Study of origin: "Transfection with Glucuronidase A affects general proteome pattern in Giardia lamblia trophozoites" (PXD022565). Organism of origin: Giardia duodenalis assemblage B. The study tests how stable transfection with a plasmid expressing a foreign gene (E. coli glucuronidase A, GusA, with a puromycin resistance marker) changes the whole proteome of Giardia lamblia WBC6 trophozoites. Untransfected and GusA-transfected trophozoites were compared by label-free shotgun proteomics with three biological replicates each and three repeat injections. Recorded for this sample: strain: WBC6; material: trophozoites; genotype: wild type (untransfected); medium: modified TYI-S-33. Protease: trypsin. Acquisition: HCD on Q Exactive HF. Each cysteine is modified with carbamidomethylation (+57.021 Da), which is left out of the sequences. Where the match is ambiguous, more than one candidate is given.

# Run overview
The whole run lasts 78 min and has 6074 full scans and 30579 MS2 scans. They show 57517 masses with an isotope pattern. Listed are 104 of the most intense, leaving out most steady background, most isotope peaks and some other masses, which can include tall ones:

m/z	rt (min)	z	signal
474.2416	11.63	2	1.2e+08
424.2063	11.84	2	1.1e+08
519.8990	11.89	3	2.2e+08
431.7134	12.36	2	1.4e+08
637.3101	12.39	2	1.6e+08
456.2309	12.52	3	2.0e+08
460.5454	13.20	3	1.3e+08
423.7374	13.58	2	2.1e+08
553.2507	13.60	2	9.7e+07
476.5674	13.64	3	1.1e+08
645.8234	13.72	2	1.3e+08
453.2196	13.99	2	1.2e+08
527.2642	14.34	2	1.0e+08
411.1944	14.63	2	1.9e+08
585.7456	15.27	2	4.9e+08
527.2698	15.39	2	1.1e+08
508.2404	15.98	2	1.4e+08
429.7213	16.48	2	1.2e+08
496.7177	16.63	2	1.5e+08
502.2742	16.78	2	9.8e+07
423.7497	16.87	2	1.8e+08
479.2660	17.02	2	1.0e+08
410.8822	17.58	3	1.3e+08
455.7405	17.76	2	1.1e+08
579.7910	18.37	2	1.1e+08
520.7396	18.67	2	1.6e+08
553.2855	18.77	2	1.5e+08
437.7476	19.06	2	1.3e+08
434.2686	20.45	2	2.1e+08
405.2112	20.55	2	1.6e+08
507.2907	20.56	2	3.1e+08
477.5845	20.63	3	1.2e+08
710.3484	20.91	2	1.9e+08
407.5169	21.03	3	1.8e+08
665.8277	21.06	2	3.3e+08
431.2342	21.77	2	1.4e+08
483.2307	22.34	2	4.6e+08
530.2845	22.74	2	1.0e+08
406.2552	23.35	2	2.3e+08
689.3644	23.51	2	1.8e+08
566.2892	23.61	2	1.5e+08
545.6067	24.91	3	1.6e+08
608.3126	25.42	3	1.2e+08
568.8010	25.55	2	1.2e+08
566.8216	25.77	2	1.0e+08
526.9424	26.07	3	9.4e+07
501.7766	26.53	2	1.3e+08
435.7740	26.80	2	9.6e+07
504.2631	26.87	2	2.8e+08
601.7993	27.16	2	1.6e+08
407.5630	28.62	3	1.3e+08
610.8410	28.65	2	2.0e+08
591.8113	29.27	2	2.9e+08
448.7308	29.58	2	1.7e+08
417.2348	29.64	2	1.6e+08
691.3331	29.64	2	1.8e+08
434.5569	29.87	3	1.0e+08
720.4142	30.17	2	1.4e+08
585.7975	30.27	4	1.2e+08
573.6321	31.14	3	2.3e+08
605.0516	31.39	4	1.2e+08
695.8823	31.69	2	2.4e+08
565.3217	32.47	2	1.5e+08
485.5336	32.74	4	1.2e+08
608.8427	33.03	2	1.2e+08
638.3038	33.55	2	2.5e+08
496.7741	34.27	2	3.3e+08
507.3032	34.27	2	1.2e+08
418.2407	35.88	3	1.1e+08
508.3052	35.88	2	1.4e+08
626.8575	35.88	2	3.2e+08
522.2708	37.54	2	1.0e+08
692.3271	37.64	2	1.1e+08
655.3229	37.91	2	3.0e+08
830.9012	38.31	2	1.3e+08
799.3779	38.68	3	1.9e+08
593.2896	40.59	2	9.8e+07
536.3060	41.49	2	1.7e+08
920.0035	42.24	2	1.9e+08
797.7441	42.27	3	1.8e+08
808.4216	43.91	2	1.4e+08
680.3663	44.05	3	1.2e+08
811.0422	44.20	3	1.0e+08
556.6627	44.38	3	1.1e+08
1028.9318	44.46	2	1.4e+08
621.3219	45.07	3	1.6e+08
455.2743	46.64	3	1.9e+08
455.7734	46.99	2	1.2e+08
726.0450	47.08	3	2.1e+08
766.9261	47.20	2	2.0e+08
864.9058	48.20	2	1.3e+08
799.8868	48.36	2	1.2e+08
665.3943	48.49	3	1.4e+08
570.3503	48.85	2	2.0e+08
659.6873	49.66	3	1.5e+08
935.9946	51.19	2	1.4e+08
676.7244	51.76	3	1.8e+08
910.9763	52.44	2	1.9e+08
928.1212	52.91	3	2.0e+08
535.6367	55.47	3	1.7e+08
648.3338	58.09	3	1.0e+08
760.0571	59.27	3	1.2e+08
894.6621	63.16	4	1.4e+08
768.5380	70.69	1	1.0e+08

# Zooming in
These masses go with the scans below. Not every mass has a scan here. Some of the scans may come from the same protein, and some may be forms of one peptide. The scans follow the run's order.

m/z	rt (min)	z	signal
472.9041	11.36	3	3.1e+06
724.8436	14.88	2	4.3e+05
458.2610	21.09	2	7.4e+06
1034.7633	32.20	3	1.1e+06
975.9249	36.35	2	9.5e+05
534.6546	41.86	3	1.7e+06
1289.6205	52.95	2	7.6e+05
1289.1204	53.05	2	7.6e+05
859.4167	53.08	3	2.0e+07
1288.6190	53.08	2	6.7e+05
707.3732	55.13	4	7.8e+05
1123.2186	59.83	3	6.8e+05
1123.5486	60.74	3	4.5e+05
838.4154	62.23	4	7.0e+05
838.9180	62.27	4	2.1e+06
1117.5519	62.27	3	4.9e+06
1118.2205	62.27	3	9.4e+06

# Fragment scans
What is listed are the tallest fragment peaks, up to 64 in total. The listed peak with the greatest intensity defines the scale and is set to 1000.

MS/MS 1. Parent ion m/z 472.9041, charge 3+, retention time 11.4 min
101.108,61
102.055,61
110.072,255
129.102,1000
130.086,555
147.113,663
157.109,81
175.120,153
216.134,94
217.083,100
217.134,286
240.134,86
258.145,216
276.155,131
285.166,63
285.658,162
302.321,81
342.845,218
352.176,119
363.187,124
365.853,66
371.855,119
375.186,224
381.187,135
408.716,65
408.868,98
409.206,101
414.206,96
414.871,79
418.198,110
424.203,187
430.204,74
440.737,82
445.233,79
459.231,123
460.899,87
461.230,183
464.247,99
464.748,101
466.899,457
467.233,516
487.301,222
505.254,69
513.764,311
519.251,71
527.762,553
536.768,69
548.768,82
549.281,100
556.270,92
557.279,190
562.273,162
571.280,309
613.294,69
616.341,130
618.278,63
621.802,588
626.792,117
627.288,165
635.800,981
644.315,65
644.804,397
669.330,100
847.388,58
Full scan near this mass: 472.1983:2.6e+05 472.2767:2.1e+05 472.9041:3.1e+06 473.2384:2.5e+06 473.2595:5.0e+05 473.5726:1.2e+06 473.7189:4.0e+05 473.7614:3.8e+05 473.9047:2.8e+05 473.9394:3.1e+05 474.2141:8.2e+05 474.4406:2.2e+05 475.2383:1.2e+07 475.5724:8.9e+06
Identified fragments: 101.108 imm. K, 102.055 imm. E, 110.072 imm. H, 129.102 y_1-H2O, 130.086 y_1-NH3, 147.113 y_1, 217.083 SE internal, 258.145 y_2-H2O, 276.155 y_2, 285.166 b_2, 285.658 b_4++, 363.187 y_3, 414.206 b_3, 424.203 y_7++, 459.231 b_7++, 466.899 precursor-H2O+++, 467.233 precursor-NH3+++, 519.251 b_8-NH3++, 527.762 b_8++, 562.273 b_9-H2O++, 571.280 b_9++, 621.802 y_10-H2O++, 626.792 b_10-H2O++, 627.288 b_10-NH3++, 635.800 b_10++, 847.388 y_7
Peptide: RQERPYSHSEK
Estimated probability: 0.99

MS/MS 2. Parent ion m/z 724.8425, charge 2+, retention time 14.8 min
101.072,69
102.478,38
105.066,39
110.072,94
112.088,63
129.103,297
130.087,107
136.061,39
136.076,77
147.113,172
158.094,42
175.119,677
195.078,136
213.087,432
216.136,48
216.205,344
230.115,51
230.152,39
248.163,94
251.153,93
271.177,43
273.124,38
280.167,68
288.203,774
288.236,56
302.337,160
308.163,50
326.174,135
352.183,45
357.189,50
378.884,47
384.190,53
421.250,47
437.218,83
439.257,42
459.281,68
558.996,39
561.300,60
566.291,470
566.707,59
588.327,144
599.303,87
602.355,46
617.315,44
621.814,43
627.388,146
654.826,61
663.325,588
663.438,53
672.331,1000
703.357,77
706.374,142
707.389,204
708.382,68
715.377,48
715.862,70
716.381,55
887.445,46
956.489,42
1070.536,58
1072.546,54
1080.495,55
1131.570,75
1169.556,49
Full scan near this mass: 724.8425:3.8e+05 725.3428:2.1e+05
Identified fragments: no ion series assigned
Peptide: none found

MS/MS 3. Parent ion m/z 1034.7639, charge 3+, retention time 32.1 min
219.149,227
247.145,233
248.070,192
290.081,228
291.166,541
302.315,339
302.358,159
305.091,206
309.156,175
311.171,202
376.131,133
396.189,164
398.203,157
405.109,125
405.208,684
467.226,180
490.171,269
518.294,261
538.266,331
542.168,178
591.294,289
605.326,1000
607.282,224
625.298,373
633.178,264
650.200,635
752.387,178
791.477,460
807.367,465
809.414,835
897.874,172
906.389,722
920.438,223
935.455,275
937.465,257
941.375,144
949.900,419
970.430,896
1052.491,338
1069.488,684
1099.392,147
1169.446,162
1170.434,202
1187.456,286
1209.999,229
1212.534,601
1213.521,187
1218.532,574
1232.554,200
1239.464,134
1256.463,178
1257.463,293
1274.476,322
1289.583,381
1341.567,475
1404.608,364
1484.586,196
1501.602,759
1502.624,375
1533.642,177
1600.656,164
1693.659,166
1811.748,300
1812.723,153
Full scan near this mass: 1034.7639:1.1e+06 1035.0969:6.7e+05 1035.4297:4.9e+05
Identified fragments: 248.070 b_2, 305.091 b_3, 376.131 b_4, 490.171 b_5, 633.178 b_6-NH3, 650.200 b_6, 1099.392 b_11-NH3, 1169.446 b_12-H2O, 1170.434 b_12-NH3, 1187.456 b_12, 1256.463 b_13-H2O, 1257.463 b_13-NH3, 1274.476 b_13
Peptide: SCGANCPPNSAASPNVCECDQGYTLNAGK picked at isotope +3
Estimated probability: 0.80
Runners-up: something else, probability 0.20

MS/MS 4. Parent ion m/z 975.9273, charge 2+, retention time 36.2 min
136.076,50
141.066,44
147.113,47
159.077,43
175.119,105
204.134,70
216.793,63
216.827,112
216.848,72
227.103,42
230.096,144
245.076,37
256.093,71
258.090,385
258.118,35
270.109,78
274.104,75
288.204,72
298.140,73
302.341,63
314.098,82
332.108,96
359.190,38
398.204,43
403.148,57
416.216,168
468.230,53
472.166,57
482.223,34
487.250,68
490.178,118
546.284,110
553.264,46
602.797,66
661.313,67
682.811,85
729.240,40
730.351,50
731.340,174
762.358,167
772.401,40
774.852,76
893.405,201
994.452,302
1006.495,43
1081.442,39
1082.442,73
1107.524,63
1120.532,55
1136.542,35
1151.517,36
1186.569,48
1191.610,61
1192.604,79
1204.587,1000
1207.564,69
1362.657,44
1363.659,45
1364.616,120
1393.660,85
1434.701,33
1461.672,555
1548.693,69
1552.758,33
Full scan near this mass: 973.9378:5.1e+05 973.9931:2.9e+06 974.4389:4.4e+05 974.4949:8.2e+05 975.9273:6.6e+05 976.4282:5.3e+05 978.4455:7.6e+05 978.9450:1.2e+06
Identified fragments: 141.066 b_2-H2O, 159.077 b_2, 175.119 y_1, 230.096 PC-CO internal, 245.076 ED internal, 258.090 PC internal, 270.109 b_3-H2O, 288.204 y_2, 314.098 SED-H2O internal, 332.108 SED internal, 403.148 b_4, 468.230 PCPL internal, 472.166 b_5-H2O, 490.178 b_5, 546.284 y_4, 602.797 y_10++, 661.313 y_5, 682.811 y_11++, 731.340 y_12++, 762.358 y_6, 774.852 y_13++, 893.405 y_7, 994.452 y_8, 1107.524 y_9, 1186.569 y_10-H2O, 1204.587 y_10, 1364.616 y_11, 1461.672 y_12, 1548.693 y_13
Peptide: ASEDSPCPLTMTDEELR
Estimated probability: 0.99

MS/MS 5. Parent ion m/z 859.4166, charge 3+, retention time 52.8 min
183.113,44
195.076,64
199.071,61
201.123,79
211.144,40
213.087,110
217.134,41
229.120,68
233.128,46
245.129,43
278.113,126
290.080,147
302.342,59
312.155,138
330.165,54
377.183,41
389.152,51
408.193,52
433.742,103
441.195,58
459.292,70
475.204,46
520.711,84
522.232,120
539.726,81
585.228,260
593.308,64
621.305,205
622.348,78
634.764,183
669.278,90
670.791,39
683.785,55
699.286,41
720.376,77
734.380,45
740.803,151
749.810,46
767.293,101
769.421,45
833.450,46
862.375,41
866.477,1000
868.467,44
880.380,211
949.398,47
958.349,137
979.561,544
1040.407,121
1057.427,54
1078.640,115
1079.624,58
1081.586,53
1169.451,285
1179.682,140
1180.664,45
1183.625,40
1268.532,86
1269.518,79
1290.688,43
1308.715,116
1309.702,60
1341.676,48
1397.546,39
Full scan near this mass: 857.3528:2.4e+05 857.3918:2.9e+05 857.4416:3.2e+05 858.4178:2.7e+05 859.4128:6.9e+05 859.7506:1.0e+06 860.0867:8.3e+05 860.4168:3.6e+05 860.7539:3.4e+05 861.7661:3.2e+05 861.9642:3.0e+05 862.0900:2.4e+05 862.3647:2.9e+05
Identified fragments: 183.113 TV-H2O internal, 195.076 b_2-NH3, 201.123 TV internal, 211.144 LP internal, 217.134 PF-CO internal, 229.120 EV internal, 245.129 PF internal, 278.113 YN internal, 290.080 CE internal, 312.155 SEL-H2O internal, 330.165 SEL internal, 377.183 YNV internal, 389.152 CEV internal, 408.193 PFY internal, 433.742 y_7++, 459.292 y_4, 520.711 b_9++, 522.232 PFYN internal, 585.228 b_10++, 621.305 PFYNV internal, 622.348 y_5, 634.764 b_11++, 699.286 b_12++, 720.376 PFYNVV internal, 740.803 b_13-H2O++, 749.810 b_13++, 767.293 b_7, 769.421 y_6, 862.375 b_8-H2O, 866.477 y_7, 880.380 b_8, 979.561 y_8, 1040.407 b_9, 1078.640 y_9, 1169.451 b_10, 1179.682 y_10, 1268.532 b_11, 1290.688 y_11-H2O, 1308.715 y_11, 1397.546 b_12
Peptide: NPHSDSELCEVETVLPFYNVVK
Estimated probability: 0.99

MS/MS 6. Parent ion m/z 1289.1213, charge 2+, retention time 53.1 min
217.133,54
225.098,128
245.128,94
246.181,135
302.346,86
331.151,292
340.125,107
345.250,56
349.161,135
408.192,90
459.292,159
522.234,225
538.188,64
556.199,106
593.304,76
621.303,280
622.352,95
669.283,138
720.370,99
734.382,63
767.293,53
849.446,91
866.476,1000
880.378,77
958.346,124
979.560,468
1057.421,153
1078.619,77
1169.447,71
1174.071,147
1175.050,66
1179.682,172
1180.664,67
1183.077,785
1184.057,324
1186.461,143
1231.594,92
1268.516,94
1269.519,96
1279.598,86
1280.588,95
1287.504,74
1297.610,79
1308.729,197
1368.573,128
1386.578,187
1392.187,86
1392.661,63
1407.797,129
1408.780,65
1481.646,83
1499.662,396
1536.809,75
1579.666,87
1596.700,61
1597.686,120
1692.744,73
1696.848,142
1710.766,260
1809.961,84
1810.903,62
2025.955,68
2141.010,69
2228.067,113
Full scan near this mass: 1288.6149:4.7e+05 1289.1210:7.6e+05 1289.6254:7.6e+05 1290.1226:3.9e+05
Identified fragments: 217.133 PF-CO internal, 225.098 HS internal, 245.128 PF internal, 246.181 y_2, 331.151 b_3-H2O, 340.125 HSD internal, 345.250 y_3, 349.161 b_3, 408.192 PFY internal, 459.292 y_4, 522.234 PFYN internal, 621.303 PFYNV internal, 622.352 y_5, 720.370 PFYNVV internal, 767.293 b_7, 849.446 y_7-NH3, 866.476 y_7, 880.378 b_8, 979.560 y_8, 1078.619 y_9, 1169.447 b_10, 1174.071 y_20-H2O++, 1179.682 y_10, 1183.077 y_20++, 1231.594 y_21++, 1268.516 b_11, 1269.519 b_11 isotope, 1279.598 precursor-H2O++, 1308.729 y_11, 1407.797 y_12, 1536.809 y_13, 1579.666 b_14-H2O, 1597.686 b_14, 1692.744 b_15-H2O, 1696.848 y_14, 1710.766 b_15, 1809.961 y_15, 2141.010 y_18, 2228.067 y_19
Peptide: NPHSDSELCEVETVLPFYNVVK picked at isotope +1
Estimated probability: 0.99

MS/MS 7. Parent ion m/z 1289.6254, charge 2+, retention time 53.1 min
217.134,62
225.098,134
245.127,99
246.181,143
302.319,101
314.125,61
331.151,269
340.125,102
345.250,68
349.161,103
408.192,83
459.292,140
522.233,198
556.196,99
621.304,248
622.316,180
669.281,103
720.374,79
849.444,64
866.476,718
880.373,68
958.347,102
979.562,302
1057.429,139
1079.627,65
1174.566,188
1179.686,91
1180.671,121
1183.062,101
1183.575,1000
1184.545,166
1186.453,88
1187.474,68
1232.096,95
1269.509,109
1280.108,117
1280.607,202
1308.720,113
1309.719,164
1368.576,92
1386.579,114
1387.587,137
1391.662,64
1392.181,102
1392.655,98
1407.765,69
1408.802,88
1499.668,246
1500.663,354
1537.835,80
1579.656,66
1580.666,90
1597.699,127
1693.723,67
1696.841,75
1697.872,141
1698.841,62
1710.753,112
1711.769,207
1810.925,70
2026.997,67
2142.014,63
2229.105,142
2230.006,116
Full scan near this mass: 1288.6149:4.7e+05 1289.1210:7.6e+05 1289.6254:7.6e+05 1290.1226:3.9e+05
Identified fragments: 246.181 y_2, 331.151 b_3-H2O, 340.125 HSD internal, 345.250 y_3, 349.161 b_3, 408.192 PFY internal, 459.292 y_4, 522.233 PFYN internal, 621.304 PFYNV internal, 720.374 PFYNVV internal, 849.444 y_7-NH3, 866.476 y_7, 880.373 b_8, 979.562 y_8, 1174.566 y_20-NH3++, 1179.686 y_10, 1183.062 y_20++, 1280.108 precursor-NH3++, 1280.607 precursor-NH3++ isotope, 1308.720 y_11, 1309.719 y_11 isotope, 1407.765 y_12, 1579.656 b_14-H2O, 1580.666 b_14-NH3, 1597.699 b_14, 1693.723 b_15-NH3, 1696.841 y_14, 1710.753 b_15, 1711.769 b_15 isotope
Peptide: NPHSDSELCEVETVLPFYNVVK picked at isotope +2
Estimated probability: 0.99

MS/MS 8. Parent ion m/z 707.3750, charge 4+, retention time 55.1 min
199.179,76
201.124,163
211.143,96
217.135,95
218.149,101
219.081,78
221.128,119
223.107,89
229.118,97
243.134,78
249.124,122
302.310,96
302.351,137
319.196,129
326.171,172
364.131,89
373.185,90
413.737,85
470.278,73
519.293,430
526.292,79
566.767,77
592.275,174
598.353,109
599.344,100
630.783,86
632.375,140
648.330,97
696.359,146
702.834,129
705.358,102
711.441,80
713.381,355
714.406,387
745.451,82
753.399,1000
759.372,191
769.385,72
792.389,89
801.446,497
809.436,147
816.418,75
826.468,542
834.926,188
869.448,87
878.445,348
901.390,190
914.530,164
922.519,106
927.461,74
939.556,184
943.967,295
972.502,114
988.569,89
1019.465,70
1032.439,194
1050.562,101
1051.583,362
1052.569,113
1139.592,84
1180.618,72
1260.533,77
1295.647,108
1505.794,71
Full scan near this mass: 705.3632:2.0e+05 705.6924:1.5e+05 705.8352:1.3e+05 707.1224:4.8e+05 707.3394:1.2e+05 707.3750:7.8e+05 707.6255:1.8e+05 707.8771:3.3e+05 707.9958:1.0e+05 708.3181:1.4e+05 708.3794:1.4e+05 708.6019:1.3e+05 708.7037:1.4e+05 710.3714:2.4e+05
Identified fragments: 201.124 a_2, 211.143 PL internal, 218.149 y_2, 219.081 MS internal, 229.118 b_2, 243.134 IE internal, 319.196 y_3, 326.171 PLD internal, 413.737 b_7++, 470.278 b_8++, 526.292 y_10++, 592.275 PLDEH internal, 599.344 b_5, 648.330 y_12++, 696.359 b_6-NH3, 705.358 PLDEHI internal, 713.381 b_6, 714.406 y_7, 753.399 y_14++, 801.446 y_8, 809.436 b_7-NH3, 826.468 b_7, 834.926 y_15++, 869.448 y_16-H2O++, 878.445 y_16++, 914.530 y_9, 922.519 b_8-NH3, 939.556 b_8, 943.967 y_17++, 1051.583 y_10, 1052.569 b_9-H2O, 1180.618 y_11, 1295.647 y_12, 1505.794 y_14
Peptide: DLKIENLLMSYPLDEHISPGQLTAK picked at isotope +1
Estimated probability: 0.99

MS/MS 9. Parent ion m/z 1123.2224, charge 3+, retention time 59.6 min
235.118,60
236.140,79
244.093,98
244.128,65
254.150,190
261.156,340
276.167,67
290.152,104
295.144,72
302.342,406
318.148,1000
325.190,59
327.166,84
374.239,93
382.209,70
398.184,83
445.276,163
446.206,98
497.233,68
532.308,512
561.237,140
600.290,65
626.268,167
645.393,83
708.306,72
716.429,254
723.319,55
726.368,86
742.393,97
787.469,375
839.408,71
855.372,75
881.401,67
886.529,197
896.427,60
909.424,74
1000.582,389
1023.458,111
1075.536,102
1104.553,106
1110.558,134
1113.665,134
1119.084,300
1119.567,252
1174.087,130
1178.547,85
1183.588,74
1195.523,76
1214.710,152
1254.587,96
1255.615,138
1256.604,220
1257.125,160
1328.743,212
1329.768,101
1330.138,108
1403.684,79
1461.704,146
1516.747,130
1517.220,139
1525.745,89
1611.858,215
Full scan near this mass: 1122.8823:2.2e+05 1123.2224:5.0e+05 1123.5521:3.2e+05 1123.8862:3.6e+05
Identified fragments: 235.118 PH internal, 244.093 QD internal, 244.128 y_2-NH3, 254.150 b_3-CH4SO, 261.156 y_2, 290.152 a_3, 295.144 FF internal, 318.148 b_3, 374.239 y_3, 382.209 b_4-CH4SO, 398.184 PHY internal, 445.276 y_4, 446.206 b_4, 497.233 b_5-CH4SO, 532.308 y_5, 561.237 b_5, 645.393 y_6, 708.306 b_6, 716.429 y_7, 787.469 y_8, 855.372 b_7, 886.529 y_9, 1000.582 y_10, 1110.558 y_20-H2O++, 1113.665 y_11, 1119.567 y_20++, 1183.588 y_21++, 1214.710 y_12, 1257.125 y_22++, 1328.743 y_13, 1461.704 y_25++, 1516.747 y_26-H2O++, 1517.220 y_26-NH3++, 1525.745 y_26++, 1611.858 y_15
Peptide: M(+15.99)AVQDFFFQPHYN(+0.98)NPWNTLNVAAISAINK
Estimated probability: 0.40
Runners-up: M(+15.99)AVQDFFFQPHYNN(+0.98)PWNTLNVAAISAINK, probability 0.40; something else, probability 0.20

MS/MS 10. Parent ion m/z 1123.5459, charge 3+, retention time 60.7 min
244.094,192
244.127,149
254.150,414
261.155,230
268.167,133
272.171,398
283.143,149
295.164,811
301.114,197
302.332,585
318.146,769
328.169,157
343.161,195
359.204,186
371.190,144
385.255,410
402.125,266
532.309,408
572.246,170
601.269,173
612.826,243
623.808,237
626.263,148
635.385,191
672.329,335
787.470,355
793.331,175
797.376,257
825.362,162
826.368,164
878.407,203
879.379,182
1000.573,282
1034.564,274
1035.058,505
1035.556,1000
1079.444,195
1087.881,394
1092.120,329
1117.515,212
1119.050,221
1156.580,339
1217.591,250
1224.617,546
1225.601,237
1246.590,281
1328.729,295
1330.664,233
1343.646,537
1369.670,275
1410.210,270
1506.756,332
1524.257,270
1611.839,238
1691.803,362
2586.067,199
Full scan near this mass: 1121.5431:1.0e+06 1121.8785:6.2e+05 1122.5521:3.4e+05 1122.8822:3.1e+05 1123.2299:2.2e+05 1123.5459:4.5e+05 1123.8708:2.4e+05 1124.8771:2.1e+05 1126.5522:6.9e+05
Identified fragments: 244.127 y_2-NH3, 254.150 b_3-CH4SO, 261.155 y_2, 318.146 b_3, 532.309 y_5, 787.470 y_8, 1000.573 y_10, 1117.515 precursor-NH3+++, 1328.729 y_13, 1330.664 y_23++
Peptide: M(+15.99)AVQDFFFQPHYN(+0.98)NPWNTLNVAAISAINK picked at isotope +1
Estimated probability: 0.40
Runners-up: M(+15.99)AVQDFFFQPHYNN(+0.98)PWNTLNVAAISAINK picked at isotope +1, probability 0.30; M(+15.99)AVQDFFFQ(+0.98)PHYNNPWNTLNVAAISAINK picked at isotope +1, probability 0.10; M(+15.99)AVQDFFFQPHYNNPWN(+0.98)TLNVAAISAINK picked at isotope +1, probability 0.05

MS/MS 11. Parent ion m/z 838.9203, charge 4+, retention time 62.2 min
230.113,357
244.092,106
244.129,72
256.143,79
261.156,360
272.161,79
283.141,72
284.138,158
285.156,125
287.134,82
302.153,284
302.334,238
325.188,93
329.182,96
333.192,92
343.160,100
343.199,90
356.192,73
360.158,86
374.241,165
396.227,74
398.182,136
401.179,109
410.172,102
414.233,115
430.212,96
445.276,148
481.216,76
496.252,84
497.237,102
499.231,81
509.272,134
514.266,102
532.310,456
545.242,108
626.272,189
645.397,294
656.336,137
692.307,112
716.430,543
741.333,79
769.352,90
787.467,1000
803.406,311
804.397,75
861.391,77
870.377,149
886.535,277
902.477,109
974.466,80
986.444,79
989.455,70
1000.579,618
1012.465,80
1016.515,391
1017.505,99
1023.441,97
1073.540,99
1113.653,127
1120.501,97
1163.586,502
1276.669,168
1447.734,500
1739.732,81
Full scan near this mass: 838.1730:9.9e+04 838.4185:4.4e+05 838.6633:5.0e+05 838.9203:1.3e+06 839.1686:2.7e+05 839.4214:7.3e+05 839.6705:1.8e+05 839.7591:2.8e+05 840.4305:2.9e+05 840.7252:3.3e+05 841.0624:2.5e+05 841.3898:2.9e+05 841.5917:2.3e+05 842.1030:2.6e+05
Identified fragments: 244.092 QD internal, 244.129 y_2-NH3, 261.156 y_2, 272.161 AIS internal, 284.138 b_3-H2O, 285.156 NVA internal, 302.153 b_3, 329.182 NTL internal, 343.160 VQD internal, 343.199 AAIS internal, 356.192 NVAA internal, 374.241 y_3, 398.182 PHY internal, 410.172 DFF internal, 430.212 b_4, 445.276 y_4, 499.231 PWNT internal, 532.310 y_5, 545.242 b_5, 626.272 PHYNN internal, 645.397 y_6, 692.307 b_6, 716.430 y_7, 787.467 y_8, 861.391 b_14-H2O++, 870.377 b_14++, 886.535 y_9, 986.444 b_8, 1000.579 y_10, 1113.653 y_11
Peptide: MAVQDFFFQPHYNNPWNTLNVAAISAINK picked at isotope +2
Estimated probability: 0.95

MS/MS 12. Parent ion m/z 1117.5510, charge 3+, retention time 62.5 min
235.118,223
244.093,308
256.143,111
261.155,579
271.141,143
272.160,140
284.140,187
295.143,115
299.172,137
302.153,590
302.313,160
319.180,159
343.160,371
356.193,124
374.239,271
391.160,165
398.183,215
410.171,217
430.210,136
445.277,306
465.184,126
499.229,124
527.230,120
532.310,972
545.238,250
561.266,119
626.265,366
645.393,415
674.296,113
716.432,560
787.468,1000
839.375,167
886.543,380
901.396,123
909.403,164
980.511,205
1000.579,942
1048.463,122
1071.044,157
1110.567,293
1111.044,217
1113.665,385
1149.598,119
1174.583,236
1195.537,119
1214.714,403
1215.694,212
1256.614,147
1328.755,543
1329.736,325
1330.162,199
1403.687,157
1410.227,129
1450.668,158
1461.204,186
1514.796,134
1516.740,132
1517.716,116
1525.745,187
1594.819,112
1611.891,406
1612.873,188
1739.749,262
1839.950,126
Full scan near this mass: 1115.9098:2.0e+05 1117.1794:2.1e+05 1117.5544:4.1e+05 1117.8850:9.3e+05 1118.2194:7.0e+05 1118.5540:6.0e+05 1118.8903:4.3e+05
Identified fragments: 235.118 PH internal, 244.093 QD internal, 261.155 y_2, 272.160 AIS internal, 284.140 b_3-H2O, 295.143 FF internal, 299.172 AVQ internal, 302.153 b_3, 343.160 VQD internal, 356.193 NVAA internal, 374.239 y_3, 391.160 QDF internal, 398.183 PHY internal, 410.171 DFF internal, 430.210 b_4, 445.277 y_4, 499.229 PWNT internal, 527.230 b_5-H2O, 532.310 y_5, 545.238 b_5, 626.265 PHYNN internal, 645.393 y_6, 674.296 b_6-H2O, 716.432 y_7, 787.468 y_8, 839.375 b_7, 886.543 y_9, 1000.579 y_10, 1110.567 y_20-NH3++, 1113.665 y_11, 1174.583 y_21-NH3++, 1214.714 y_12, 1328.755 y_13, 1330.162 y_23++, 1461.204 y_25++, 1516.740 y_26-NH3++, 1611.891 y_15, 1739.749 b_14, 1839.950 y_17
Peptide: MAVQDFFFQPHYNNPWNTLNVAAISAINK
Estimated probability: 0.99

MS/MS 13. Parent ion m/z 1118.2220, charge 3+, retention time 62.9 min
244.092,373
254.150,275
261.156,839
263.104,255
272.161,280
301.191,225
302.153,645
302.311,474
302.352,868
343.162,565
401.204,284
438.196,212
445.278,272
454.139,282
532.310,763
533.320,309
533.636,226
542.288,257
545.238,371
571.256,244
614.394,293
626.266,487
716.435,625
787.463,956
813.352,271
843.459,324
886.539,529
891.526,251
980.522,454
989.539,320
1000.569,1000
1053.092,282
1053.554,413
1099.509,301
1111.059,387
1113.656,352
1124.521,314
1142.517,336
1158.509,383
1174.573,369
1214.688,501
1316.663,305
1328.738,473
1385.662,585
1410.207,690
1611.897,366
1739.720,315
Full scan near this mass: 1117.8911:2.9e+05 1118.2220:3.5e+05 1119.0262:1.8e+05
Identified fragments: 244.092 QD internal, 254.150 AIS-H2O internal, 261.156 y_2, 263.104 DF internal, 272.161 AIS internal, 302.153 b_3, 343.162 VQD internal, 445.278 y_4, 532.310 y_5, 545.238 b_5, 626.266 PHYNN internal, 716.435 y_7, 787.463 y_8, 813.352 b_13++, 886.539 y_9, 1000.569 y_10, 1113.656 y_11, 1174.573 y_21-NH3++, 1214.688 y_12, 1328.738 y_13, 1611.897 y_15
Peptide: MAVQDFFFQPHYNNPWNTLNVAAISAINK picked at isotope +2
Estimated probability: 0.95

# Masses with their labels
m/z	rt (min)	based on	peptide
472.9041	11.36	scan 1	RQERPYSHSEK
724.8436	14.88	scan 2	unknown
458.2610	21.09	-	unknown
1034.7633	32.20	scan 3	SCGANCPPNSAASPNVCECDQGYTLNAGK picked at isotope +3 (uncertain)
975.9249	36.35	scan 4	ASEDSPCPLTMTDEELR
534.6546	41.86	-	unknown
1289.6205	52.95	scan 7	NPHSDSELCEVETVLPFYNVVK picked at isotope +2
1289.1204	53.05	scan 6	NPHSDSELCEVETVLPFYNVVK picked at isotope +1
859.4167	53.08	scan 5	NPHSDSELCEVETVLPFYNVVK
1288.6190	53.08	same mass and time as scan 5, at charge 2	NPHSDSELCEVETVLPFYNVVK
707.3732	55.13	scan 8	DLKIENLLMSYPLDEHISPGQLTAK picked at isotope +1
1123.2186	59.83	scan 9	M(+15.99)AVQDFFFQPHYN(+0.98)NPWNTLNVAAISAINK (only a guess)
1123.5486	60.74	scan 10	M(+15.99)AVQDFFFQPHYN(+0.98)NPWNTLNVAAISAINK picked at isotope +1 (uncertain)
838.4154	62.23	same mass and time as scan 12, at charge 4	MAVQDFFFQPHYNNPWNTLNVAAISAINK
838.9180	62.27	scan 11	MAVQDFFFQPHYNNPWNTLNVAAISAINK picked at isotope +2
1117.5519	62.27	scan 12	MAVQDFFFQPHYNNPWNTLNVAAISAINK
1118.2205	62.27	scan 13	MAVQDFFFQPHYNNPWNTLNVAAISAINK picked at isotope +2